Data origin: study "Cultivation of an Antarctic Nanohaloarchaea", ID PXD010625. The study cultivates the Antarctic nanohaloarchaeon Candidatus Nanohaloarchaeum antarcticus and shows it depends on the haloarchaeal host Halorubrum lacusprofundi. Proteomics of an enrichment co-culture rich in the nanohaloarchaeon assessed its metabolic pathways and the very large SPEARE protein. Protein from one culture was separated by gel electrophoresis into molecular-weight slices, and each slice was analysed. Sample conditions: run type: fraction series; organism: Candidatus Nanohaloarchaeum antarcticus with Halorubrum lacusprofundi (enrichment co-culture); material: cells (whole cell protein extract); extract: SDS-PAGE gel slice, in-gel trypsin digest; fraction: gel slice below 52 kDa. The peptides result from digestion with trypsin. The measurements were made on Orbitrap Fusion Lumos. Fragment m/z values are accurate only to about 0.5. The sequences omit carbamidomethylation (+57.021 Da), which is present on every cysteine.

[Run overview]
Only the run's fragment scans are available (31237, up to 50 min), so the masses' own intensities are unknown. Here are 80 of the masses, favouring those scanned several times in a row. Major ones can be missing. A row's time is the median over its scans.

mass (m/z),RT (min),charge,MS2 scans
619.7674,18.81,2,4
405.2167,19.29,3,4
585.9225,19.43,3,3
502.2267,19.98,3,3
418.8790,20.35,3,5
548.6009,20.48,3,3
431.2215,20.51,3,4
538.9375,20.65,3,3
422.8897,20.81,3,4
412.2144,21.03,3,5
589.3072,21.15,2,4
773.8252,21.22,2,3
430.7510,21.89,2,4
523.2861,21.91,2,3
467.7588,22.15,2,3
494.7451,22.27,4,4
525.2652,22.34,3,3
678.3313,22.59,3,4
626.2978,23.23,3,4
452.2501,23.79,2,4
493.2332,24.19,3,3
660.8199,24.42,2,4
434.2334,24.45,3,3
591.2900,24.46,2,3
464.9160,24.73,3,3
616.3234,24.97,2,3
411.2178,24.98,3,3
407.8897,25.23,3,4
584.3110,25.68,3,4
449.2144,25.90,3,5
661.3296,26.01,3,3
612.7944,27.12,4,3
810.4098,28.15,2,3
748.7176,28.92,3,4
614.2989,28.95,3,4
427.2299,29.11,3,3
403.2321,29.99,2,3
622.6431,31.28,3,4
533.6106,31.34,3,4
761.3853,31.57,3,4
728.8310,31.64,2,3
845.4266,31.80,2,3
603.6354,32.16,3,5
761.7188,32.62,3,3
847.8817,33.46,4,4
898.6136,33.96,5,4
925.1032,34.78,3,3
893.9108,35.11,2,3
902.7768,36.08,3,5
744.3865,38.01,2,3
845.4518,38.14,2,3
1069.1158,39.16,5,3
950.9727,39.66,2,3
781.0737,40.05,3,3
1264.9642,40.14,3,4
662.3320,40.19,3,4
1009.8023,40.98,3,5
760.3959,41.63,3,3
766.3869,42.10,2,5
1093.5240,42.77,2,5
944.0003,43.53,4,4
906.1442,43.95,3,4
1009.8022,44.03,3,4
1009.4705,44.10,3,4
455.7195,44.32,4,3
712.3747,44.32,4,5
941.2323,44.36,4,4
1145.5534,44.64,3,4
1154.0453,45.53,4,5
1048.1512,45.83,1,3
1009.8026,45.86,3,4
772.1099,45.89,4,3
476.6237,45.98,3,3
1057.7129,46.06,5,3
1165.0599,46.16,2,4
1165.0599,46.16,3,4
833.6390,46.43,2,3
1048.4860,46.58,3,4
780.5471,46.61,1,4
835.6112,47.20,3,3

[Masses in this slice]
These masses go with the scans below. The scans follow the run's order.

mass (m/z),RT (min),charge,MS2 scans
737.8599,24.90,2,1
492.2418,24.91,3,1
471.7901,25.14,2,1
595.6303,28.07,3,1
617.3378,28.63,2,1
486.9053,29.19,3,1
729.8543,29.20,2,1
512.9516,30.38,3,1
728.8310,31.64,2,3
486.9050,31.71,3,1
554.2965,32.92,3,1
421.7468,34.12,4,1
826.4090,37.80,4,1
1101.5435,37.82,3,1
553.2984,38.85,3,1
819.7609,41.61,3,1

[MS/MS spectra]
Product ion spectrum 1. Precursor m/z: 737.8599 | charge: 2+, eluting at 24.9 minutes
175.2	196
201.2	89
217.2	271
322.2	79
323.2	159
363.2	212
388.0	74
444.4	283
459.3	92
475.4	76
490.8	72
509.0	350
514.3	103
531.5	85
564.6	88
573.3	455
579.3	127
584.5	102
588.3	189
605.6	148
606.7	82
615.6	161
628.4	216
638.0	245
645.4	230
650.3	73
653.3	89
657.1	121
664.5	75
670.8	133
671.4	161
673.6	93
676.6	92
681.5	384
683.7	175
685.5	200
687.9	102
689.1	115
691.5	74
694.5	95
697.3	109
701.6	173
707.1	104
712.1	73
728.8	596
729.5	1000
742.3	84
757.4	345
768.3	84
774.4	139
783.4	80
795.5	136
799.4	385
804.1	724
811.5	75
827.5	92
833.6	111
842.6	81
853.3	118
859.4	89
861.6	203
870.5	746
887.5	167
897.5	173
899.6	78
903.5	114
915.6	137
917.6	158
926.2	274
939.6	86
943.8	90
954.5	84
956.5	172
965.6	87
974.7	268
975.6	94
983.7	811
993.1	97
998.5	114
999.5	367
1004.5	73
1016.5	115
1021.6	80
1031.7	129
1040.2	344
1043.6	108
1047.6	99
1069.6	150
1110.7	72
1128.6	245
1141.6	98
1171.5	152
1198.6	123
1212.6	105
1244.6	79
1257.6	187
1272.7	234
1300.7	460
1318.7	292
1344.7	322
Peptide matches: {"LSEEELENARER": "almost certain"}
Annotation: 175.2 y1+; 201.2 b2+; 388.0 y6++; 444.4 y7++; 459.3 b4+; 509.0 y8++; 514.3 y4-NH3+; 531.5 y4+; 573.3 y9++; 588.3 b5+; 638.0 y10++; 645.4 y5+; 681.5 y11++; 728.8 parent-H2O++; 774.4 y6+; 887.5 y7+; 998.5 b9-NH3+ or y8-H2O+; 1016.5 y8+; 1171.5 b10+; 1300.7 b11+

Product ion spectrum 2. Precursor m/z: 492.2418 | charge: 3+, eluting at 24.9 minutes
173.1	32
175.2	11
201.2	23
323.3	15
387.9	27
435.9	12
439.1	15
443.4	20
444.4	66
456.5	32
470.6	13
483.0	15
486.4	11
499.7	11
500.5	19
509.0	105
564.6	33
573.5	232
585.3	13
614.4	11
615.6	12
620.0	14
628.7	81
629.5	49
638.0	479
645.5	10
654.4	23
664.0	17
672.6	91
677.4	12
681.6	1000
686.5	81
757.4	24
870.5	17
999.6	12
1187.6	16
Same neutral mass as scan 1, in a different charge state and at about the same time. The peaks in common include scan 1's b2+, y6++, y7++, y8++, y9++, y10++ and y11++.
Peptide matches: {"LSEEELENARER": "almost certain"}
Annotation: 173.1 a2+; 201.2 b2+; 387.9 y6++; 444.4 y7++; 509.0 y8++; 573.5 y9++; 628.7 y10-H2O++; 638.0 y10++; 672.6 y11-H2O++ or y11-NH3++; 681.6 y11++; 757.4 y6-NH3+

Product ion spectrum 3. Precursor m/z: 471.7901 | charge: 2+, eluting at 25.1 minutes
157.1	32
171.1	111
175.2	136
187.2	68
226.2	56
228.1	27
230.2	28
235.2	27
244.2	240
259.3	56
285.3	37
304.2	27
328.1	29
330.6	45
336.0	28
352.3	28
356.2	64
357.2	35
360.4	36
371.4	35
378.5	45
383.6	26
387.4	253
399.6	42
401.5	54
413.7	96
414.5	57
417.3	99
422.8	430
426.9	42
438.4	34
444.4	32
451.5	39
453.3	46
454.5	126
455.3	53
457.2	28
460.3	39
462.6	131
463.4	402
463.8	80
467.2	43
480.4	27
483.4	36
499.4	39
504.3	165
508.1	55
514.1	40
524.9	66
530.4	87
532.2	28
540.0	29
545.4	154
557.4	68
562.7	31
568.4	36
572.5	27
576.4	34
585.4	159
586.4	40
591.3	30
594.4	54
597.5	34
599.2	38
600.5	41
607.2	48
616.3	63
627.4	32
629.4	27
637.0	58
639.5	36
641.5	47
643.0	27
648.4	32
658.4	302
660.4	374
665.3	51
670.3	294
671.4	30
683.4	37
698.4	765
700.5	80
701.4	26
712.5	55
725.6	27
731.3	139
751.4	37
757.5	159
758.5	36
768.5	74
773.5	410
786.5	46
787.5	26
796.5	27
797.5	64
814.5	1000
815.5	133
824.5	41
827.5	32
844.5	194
Peptide matches: {"KGVQELIR": "highly likely"}
Annotation: 175.2 y1+; 285.3 b3+; 462.6 parent-H2O++; 530.4 y4+; 658.4 y5+; 757.5 y6+; 758.5 y6+ iso1; 768.5 b7+; 796.5 y7-H2O+; 797.5 y7-NH3+; 814.5 y7+; 815.5 y7+ iso1

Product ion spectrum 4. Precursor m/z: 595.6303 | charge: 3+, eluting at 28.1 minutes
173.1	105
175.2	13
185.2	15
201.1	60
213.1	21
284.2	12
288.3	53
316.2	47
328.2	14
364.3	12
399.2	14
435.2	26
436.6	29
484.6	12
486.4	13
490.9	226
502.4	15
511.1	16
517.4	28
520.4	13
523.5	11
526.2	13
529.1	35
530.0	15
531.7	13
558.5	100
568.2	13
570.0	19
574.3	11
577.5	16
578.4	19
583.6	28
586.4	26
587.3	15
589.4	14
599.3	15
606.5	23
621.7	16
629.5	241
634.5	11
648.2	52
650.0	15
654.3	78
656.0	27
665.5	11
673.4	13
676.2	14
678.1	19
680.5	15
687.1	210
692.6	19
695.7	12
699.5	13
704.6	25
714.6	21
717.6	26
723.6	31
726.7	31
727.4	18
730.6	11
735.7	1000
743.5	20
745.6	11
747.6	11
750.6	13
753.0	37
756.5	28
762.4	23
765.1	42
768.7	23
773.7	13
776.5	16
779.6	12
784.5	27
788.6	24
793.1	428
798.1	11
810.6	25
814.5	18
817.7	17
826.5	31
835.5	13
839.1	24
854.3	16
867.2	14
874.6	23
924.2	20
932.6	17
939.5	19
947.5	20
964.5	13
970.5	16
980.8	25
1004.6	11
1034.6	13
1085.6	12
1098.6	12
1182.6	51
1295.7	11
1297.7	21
Peptide matches: {"SLDPDAAGGEERVAELR": "almost certain"}
Annotation: 173.1 a2+; 201.1 b2+; 316.2 b3+; 490.9 y14+++; 558.5 y10++; 629.5 y12++; 687.1 y13++; 735.7 y14++; 793.1 y15++; 1297.7 b13+

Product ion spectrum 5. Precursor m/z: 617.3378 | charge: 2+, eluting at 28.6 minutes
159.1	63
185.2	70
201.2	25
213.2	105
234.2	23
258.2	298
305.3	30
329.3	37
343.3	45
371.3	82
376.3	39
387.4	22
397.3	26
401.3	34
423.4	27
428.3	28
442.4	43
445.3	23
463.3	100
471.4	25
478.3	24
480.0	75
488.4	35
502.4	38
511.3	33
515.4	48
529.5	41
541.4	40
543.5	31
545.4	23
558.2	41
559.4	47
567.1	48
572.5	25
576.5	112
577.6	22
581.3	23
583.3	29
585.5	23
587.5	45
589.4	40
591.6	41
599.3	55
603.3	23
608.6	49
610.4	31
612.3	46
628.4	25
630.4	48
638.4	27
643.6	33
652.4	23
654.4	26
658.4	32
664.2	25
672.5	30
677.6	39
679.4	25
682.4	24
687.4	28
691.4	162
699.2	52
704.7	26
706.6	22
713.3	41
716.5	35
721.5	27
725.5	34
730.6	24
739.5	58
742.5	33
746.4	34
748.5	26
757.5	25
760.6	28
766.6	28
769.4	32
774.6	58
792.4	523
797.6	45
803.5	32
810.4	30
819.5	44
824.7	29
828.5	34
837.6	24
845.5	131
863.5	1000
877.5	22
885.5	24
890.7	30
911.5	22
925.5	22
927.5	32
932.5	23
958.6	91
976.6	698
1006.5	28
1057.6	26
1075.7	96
Peptide matches: {"SAVIATDLSAASK": "almost certain"}
Annotation: 159.1 b2+; 234.2 y2+; 258.2 b3+; 305.3 y3+; 343.3 a4+; 371.3 b4+; 376.3 y4+; 442.4 b5+; 445.3 y5-H2O+; 463.3 y5+; 576.5 y6+; 577.6 y6+ iso1; 658.4 b7+; 691.4 y7+; 792.4 y8+; 845.5 y9-H2O+; 863.5 y9+; 911.5 b10-H2O+; 958.6 y10-H2O+; 976.6 y10+; 1057.6 y11-H2O+; 1075.7 y11+

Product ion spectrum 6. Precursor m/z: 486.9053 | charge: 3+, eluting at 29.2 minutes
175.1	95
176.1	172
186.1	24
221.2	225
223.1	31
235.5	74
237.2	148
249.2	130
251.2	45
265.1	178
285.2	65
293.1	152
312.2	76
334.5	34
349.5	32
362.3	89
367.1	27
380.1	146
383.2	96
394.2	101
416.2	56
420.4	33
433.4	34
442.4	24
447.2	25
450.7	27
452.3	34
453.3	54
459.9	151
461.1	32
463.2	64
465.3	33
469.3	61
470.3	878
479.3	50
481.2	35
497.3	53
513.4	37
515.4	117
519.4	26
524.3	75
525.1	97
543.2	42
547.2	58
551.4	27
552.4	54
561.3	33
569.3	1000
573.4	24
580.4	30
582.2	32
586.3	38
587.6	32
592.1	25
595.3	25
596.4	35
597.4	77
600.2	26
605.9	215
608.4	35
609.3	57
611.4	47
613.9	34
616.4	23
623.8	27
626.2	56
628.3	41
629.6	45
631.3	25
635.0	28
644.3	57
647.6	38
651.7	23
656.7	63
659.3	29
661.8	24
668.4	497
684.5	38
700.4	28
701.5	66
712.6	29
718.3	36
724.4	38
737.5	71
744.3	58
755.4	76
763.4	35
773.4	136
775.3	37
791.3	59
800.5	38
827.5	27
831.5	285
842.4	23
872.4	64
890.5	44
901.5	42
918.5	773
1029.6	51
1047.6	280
Peptide matches: {"FTYESYVVSAHR": "almost certain"}
Annotation: 175.1 y1+; 221.2 a2+; 249.2 b2+; 312.2 y2+; 383.2 y3+; 394.2 b3-H2O+; 416.2 y7++; 452.3 y4-H2O+; 459.9 y8++; 470.3 y4+; 515.4 y9-H2O++; 551.4 y5-H2O+; 569.3 y5+; 605.9 y10++; 628.3 b5+; 668.4 y6+; 773.4 b6-H2O+; 791.3 b6+; 831.5 y7+; 890.5 b7+; 918.5 y8+; 1047.6 y9+

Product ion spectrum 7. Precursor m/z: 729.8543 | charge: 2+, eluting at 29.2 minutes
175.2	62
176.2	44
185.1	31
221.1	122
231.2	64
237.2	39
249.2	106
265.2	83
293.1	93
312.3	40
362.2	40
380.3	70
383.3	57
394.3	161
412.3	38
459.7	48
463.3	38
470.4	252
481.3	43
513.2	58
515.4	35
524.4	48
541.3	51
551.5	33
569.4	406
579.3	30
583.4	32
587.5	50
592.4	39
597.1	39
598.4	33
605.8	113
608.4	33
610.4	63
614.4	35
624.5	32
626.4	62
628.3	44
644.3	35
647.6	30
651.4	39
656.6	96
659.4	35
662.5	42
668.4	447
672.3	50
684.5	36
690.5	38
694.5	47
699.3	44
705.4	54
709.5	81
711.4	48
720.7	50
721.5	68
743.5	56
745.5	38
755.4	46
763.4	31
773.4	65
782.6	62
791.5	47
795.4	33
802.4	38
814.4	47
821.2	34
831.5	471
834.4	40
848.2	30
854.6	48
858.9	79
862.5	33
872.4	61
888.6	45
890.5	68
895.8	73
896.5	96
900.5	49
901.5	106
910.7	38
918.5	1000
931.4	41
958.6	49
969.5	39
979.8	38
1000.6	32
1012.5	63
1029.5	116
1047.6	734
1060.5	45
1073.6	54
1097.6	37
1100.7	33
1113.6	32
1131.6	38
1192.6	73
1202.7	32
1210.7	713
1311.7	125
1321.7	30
The same neutral mass as scan 6, at another charge and at about the same time. Shared peaks include that scan's y3+, y4+, y5+, y6+, y7+, y8+, y9+ and y10++.
Peptide matches: {"FTYESYVVSAHR": "almost certain"}
Annotation: 175.2 y1+; 221.1 a2+; 231.2 b2-H2O+; 249.2 b2+; 312.3 y2+; 383.3 y3+; 394.3 b3-H2O+; 412.3 b3+; 470.4 y4+; 513.2 a4+; 541.3 b4+; 551.5 y5-H2O+; 569.4 y5+; 605.8 y10++; 610.4 b5-H2O+; 628.3 b5+; 651.4 y6-NH3+; 656.6 y11++; 668.4 y6+; 763.4 a6+; 773.4 b6-H2O+; 791.5 b6+; 814.4 y7-NH3+; 831.5 y7+; 872.4 b7-H2O+; 890.5 b7+; 900.5 y8-H2O+; 901.5 y8-NH3+; 918.5 y8+; 1029.5 y9-H2O+; 1047.6 y9+; 1210.7 y10+; 1311.7 y11+

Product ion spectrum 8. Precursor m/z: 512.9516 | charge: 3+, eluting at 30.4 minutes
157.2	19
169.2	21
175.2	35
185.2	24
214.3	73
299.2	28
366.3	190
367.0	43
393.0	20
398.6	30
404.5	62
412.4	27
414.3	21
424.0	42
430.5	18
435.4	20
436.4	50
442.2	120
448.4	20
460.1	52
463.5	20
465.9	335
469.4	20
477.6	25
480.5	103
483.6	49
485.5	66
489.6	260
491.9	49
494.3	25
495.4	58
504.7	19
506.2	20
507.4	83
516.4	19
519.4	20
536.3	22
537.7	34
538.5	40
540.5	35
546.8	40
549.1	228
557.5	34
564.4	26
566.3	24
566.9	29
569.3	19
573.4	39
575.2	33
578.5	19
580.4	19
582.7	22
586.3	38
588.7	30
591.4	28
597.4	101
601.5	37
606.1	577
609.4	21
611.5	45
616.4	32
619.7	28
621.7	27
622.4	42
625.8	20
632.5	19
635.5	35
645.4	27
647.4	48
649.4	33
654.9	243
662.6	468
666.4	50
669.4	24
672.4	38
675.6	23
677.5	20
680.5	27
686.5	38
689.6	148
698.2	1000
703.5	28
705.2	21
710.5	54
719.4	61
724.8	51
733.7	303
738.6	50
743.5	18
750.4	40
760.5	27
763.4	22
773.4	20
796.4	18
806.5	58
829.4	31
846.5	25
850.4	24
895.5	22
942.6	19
Peptide matches: {"AAALNHLDIWTRR": "almost certain"}
Annotation: 175.2 y1+; 366.3 y5++ or y8+++; 442.2 y10+++; 465.9 y11+++; 480.5 y7++; 489.6 y12+++; 507.4 parent-H2O+++; 549.1 y8++; 606.1 y9++; 662.6 y10++; 698.2 y11++; 733.7 y12++; 806.5 b8+; 846.5 y6+

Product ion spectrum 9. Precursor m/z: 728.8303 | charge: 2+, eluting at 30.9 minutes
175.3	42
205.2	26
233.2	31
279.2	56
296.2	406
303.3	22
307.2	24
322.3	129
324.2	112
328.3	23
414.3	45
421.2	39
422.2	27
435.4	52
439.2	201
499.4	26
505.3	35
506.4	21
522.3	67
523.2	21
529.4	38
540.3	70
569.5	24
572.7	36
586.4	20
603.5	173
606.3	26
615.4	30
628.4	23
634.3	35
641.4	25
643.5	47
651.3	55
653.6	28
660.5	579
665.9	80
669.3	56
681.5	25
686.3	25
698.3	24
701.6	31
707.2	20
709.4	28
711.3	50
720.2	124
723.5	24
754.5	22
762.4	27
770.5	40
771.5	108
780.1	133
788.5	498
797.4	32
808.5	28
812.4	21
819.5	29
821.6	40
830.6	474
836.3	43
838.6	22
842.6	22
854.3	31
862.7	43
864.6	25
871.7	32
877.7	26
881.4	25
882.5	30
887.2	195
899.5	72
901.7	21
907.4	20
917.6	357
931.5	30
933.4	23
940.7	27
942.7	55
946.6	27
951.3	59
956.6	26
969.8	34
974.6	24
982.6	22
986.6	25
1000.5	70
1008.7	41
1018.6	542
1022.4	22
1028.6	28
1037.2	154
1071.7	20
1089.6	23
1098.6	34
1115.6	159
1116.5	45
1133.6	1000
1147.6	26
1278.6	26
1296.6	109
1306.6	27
Peptide matches: {"CYDTEQGPAIFR": "almost certain"}
Annotation: 175.3 y1+; 296.2 a2+; 322.3 y2+; 324.2 b2+; 421.2 b3-H2O+; 435.4 y3+; 439.2 b3+; 506.4 y4+; 522.3 b4-H2O+; 523.2 b4-H2O+ iso1; 540.3 b4+; 586.4 y5-NH3+; 603.5 y5+; 641.4 a5+; 643.5 y6-NH3+; 651.3 b5-H2O+; 660.5 y6+; 669.3 b5+; 720.2 parent-H2O++; 771.5 y7-NH3+; 788.5 y7+; 797.4 b6+; 836.3 b7-H2O+; 854.3 b7+; 899.5 y8-H2O+; 917.6 y8+; 933.4 b8-H2O+; 1018.6 y9+; 1022.4 b9+; 1115.6 y10-H2O+; 1133.6 y10+; 1296.6 y11+

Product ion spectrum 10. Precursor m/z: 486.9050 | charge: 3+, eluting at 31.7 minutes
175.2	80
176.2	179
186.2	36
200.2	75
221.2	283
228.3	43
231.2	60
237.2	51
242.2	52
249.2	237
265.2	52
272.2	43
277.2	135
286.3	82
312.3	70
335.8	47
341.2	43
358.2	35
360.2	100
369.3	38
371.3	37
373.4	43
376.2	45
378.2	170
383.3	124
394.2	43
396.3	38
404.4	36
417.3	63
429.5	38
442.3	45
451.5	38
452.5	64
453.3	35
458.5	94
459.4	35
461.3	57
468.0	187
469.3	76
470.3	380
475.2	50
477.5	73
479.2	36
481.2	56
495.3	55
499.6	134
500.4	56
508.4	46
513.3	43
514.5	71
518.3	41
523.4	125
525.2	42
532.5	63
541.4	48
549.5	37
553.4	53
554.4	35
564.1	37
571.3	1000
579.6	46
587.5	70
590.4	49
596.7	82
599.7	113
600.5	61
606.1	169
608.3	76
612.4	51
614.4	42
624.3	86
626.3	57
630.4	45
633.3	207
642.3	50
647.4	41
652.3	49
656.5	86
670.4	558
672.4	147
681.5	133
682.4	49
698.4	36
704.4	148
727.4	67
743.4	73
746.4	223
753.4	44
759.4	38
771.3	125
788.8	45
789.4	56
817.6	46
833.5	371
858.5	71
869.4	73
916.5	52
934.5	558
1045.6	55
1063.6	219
Peptide matches: {"FTFETYVTSAHR": "almost certain"}
Annotation: 175.2 y1+; 221.2 a2+; 231.2 b2-H2O+; 249.2 b2+; 286.3 y5++; 335.8 y6++; 378.2 b3-H2O+; 383.3 y3+; 417.3 y7++; 468.0 y8++; 470.3 y4+; 523.4 y9-H2O++; 525.2 b4+; 571.3 y5+; 606.1 y10++; 608.3 b5-H2O+; 626.3 b5+; 656.5 y11++; 670.4 y6+; 771.3 b6-H2O+; 789.4 b6+; 833.5 y7+; 934.5 y8+; 1063.6 y9+

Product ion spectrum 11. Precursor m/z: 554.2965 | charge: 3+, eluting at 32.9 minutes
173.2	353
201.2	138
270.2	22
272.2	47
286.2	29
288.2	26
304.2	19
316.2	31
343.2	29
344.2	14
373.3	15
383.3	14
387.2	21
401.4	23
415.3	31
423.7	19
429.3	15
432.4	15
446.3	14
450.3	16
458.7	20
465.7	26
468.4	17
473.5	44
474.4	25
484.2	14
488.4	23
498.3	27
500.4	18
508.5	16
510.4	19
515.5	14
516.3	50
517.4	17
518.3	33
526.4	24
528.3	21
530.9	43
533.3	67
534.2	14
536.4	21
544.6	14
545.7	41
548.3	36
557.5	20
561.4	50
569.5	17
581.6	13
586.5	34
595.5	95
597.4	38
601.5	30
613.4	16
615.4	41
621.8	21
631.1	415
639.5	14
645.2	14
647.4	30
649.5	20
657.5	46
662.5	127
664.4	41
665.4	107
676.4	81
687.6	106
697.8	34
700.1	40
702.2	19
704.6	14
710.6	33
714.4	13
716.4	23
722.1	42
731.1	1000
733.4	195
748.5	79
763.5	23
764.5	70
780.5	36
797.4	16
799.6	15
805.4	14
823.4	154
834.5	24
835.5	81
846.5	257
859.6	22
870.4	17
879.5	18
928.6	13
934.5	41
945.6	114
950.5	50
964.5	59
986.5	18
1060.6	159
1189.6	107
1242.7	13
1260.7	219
Peptide matches: {"TVSIAEDVLAETKRE": "almost certain"}
Annotation: 173.2 a2+; 201.2 b2+; 270.2 b3-H2O+; 286.2 y2-H2O+; 288.2 b3+; 401.4 b4+; 473.5 y8++; 516.3 y4-NH3+; 517.4 y4-NH3+ iso1; 530.9 y9++; 533.3 y4+; 534.2 y4+ iso1; 595.5 y10++; 601.5 b6+; 615.4 b12++; 631.1 y11++; 662.5 y5+; 687.6 y12++; 731.1 y13++; 733.4 y6+; 748.5 b14-H2O++; 780.5 y14++; 846.5 y7+; 945.6 y8+; 1060.6 y9+; 1189.6 y10+; 1260.7 y11+

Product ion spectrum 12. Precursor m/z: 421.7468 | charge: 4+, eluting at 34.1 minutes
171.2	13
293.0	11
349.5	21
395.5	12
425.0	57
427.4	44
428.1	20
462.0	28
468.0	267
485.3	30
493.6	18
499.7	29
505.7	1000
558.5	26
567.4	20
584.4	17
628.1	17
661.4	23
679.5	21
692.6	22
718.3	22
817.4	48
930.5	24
Peptide matches: {"GLLERFDGVLVGRPR": "almost certain"}
Annotation: 427.4 y8++; 428.1 y3+; 468.0 y12+++; 505.7 y13+++; 558.5 y10++; 567.4 y5-NH3+; 584.4 y5+; 679.5 y6-H2O+

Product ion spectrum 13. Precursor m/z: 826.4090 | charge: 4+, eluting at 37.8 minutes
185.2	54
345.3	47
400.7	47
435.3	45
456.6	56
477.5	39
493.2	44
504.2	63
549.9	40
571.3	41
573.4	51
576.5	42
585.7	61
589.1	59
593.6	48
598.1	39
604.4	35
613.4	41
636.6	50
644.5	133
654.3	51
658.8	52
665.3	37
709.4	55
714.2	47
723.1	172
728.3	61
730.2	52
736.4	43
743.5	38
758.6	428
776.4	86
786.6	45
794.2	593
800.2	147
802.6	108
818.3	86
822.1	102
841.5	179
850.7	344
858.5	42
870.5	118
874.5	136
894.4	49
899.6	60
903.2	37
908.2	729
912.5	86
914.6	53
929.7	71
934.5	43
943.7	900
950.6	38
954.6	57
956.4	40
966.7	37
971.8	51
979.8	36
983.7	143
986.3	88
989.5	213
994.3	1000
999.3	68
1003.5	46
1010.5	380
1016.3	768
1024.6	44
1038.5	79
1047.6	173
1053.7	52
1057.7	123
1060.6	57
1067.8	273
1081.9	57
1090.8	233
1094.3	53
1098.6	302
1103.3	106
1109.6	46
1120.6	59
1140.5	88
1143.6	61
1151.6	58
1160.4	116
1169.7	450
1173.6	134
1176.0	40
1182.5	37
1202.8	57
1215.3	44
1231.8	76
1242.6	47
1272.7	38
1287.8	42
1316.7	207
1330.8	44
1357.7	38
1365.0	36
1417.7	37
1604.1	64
Peptide matches: {"GSLPTREELDAFTADLAAERAVDDDALDAVR": "almost certain"}
Annotation: 345.3 y3+; 549.9 b10++; 573.4 y5+; 644.5 y6+; 723.1 y13++; 758.6 y14++; 794.2 y15++; 802.6 b15++; 822.1 parent-H2O++++; 841.5 y16-H2O++; 850.7 y16++; 870.5 b8+; 874.5 y8+; 908.2 y17++; 943.7 y18++; 983.7 b9+ or y27+++; 989.5 y9+; 994.3 y19++; 1010.5 b29+++; 1016.3 y28+++; 1067.8 y20++; 1098.6 b10+; 1103.3 y21++; 1160.4 y22++; 1169.7 b11+; 1215.3 b23++; 1316.7 b12+; 1417.7 b13+

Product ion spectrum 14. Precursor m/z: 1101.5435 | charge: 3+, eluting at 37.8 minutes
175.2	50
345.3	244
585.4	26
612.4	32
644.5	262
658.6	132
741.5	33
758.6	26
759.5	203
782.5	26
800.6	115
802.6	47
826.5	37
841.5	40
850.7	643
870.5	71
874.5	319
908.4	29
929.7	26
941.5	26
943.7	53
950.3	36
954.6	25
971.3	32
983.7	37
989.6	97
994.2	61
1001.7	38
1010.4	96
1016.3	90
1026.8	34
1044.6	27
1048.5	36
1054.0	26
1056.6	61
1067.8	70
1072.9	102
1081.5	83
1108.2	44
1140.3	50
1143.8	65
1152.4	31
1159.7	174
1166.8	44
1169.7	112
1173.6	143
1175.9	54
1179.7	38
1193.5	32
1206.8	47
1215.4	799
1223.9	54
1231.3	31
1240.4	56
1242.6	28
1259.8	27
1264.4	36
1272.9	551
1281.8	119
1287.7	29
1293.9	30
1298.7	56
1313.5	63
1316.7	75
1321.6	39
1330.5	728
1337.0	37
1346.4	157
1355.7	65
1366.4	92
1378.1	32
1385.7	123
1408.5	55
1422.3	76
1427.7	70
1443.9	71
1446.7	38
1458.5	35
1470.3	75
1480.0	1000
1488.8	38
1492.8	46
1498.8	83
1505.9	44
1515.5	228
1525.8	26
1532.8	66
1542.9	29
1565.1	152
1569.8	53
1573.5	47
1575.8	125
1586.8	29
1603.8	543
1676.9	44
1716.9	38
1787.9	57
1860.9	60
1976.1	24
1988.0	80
Same neutral mass as scan 13, in a different charge state and at about the same time. The peaks in common include scan 13's y6+, y8+, y9+, y14++, y16++, y18++, y19++ and y20++.
Peptide matches: {"GSLPTREELDAFTADLAAERAVDDDALDAVR": "almost certain"}
Annotation: 175.2 y1+; 345.3 y3+; 585.4 b11++; 612.4 b6+; 644.5 y6+; 658.6 y12++; 758.6 y14++; 759.5 y7+; 802.6 b15++; 850.7 y16++; 870.5 b8+; 874.5 y8+; 943.7 y18++; 983.7 b9+; 989.6 y9+; 994.2 y19++; 1067.8 y20++; 1072.9 b20++; 1108.2 b21++; 1159.7 y11+; 1169.7 b11+; 1215.4 b23++; 1272.9 b24++; 1281.8 y24++; 1316.7 b12+; 1330.5 b25++; 1346.4 y25++; 1422.3 b27++; 1480.0 b28++; 1488.8 b14+; 1498.8 y14-NH3+; 1515.5 b29++; 1565.1 b30++; 1569.8 y15-NH3+; 1603.8 b15+; 1716.9 b16+; 1787.9 b17+; 1988.0 b19+

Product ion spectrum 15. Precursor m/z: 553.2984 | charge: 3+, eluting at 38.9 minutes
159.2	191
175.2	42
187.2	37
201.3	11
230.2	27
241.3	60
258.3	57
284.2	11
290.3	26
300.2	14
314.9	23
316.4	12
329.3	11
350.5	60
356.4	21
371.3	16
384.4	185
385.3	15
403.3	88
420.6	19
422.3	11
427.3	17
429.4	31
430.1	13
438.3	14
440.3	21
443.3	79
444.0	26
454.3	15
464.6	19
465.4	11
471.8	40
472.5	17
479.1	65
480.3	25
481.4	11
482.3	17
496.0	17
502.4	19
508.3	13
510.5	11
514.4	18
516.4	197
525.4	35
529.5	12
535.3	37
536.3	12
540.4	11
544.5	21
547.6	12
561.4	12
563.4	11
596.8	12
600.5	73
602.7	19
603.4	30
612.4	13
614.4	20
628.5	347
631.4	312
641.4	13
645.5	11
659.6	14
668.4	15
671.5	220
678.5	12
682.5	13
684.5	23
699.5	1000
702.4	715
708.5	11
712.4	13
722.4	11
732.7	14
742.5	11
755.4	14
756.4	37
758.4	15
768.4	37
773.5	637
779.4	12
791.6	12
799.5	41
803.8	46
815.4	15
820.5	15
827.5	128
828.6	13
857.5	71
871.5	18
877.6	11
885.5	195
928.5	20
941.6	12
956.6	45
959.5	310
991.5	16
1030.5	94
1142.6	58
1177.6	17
Peptide matches: {"RAGVPFAWAADLIDR": "almost certain"}
Annotation: 159.2 imm(W); 175.2 y1+; 241.3 b5++; 290.3 y2+; 314.9 b6++; 350.5 b7++; 384.4 b4+; 385.3 b4+ iso1; 403.3 y3+; 443.3 b8++; 479.1 b9++; 516.4 y4+; 600.5 a6+; 628.5 b12++ or b6+; 631.4 y5+; 671.5 a7+; 684.5 y6-H2O+; 699.5 b7+; 702.4 y6+; 756.4 y7-NH3+; 773.5 y7+; 885.5 b8+; 956.6 b9+; 959.5 y8+; 1030.5 y9+; 1142.6 b11+

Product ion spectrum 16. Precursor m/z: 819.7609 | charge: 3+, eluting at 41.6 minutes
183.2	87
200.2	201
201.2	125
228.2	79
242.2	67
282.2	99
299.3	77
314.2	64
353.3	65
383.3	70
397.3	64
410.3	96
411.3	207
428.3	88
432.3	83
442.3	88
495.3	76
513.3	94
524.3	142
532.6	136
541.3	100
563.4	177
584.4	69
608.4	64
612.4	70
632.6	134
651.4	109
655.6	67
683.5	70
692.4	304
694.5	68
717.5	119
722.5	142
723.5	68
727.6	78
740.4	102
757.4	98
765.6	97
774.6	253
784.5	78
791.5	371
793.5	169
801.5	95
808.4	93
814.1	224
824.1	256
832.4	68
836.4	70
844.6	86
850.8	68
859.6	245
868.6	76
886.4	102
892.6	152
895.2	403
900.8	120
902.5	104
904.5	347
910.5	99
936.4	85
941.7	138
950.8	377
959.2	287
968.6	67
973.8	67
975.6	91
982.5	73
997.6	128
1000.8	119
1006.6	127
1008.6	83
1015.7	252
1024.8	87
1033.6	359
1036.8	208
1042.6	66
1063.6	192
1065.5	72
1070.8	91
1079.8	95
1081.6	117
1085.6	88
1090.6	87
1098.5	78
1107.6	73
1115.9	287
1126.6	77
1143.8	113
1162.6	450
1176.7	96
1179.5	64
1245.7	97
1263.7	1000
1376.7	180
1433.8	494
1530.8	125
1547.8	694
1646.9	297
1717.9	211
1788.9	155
Peptide matches: {"QVAELQAAVNGLTEELVEMKER": "almost certain"}
Annotation: 200.2 a2+; 228.2 b2+; 282.2 b3-NH3+ or y4++; 299.3 b3+; 410.3 b4-H2O+; 411.3 b4-NH3+; 428.3 b4+; 432.3 y3+; 524.3 b5-NH3+; 541.3 b5+; 563.4 y4+; 632.6 y10++; 651.4 b6-H2O+; 692.4 y5+; 717.5 y12++; 722.5 b7-H2O+; 740.4 b7+; 765.6 y13-H2O++; 774.6 y13++; 791.5 y6+; 793.5 b8-H2O+; 814.1 parent-H2O+++; 824.1 y14++; 859.6 y15++; 892.6 b9-H2O+; 895.2 y16++; 904.5 y7+; 910.5 b9+; 959.2 y17++; 1006.6 b10-H2O+ or y18-H2O++; 1015.7 y18++; 1033.6 y8+; 1063.6 b11-H2O+; 1081.6 b11+; 1115.9 y20++; 1162.6 y9+; 1176.7 b12-H2O+; 1245.7 y10-H2O+; 1263.7 y10+; 1376.7 y11+; 1433.8 y12+; 1530.8 y13-NH3+; 1547.8 y13+; 1646.9 y14+; 1717.9 y15+; 1788.9 y16+

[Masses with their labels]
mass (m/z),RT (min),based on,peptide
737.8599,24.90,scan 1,LSEEELENARER
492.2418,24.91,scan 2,LSEEELENARER
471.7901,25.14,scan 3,KGVQELIR
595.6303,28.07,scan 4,SLDPDAAGGEERVAELR
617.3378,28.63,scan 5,SAVIATDLSAASK
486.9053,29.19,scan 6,FTYESYVVSAHR
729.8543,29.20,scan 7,FTYESYVVSAHR
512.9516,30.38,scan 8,AAALNHLDIWTRR
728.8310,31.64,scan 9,CYDTEQGPAIFR
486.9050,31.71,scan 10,FTFETYVTSAHR
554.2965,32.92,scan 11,TVSIAEDVLAETKRE
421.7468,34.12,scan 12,GLLERFDGVLVGRPR
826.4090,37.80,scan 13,GSLPTREELDAFTADLAAERAVDDDALDAVR
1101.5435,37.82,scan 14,GSLPTREELDAFTADLAAERAVDDDALDAVR
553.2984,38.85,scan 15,RAGVPFAWAADLIDR
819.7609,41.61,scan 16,QVAELQAAVNGLTEELVEMKER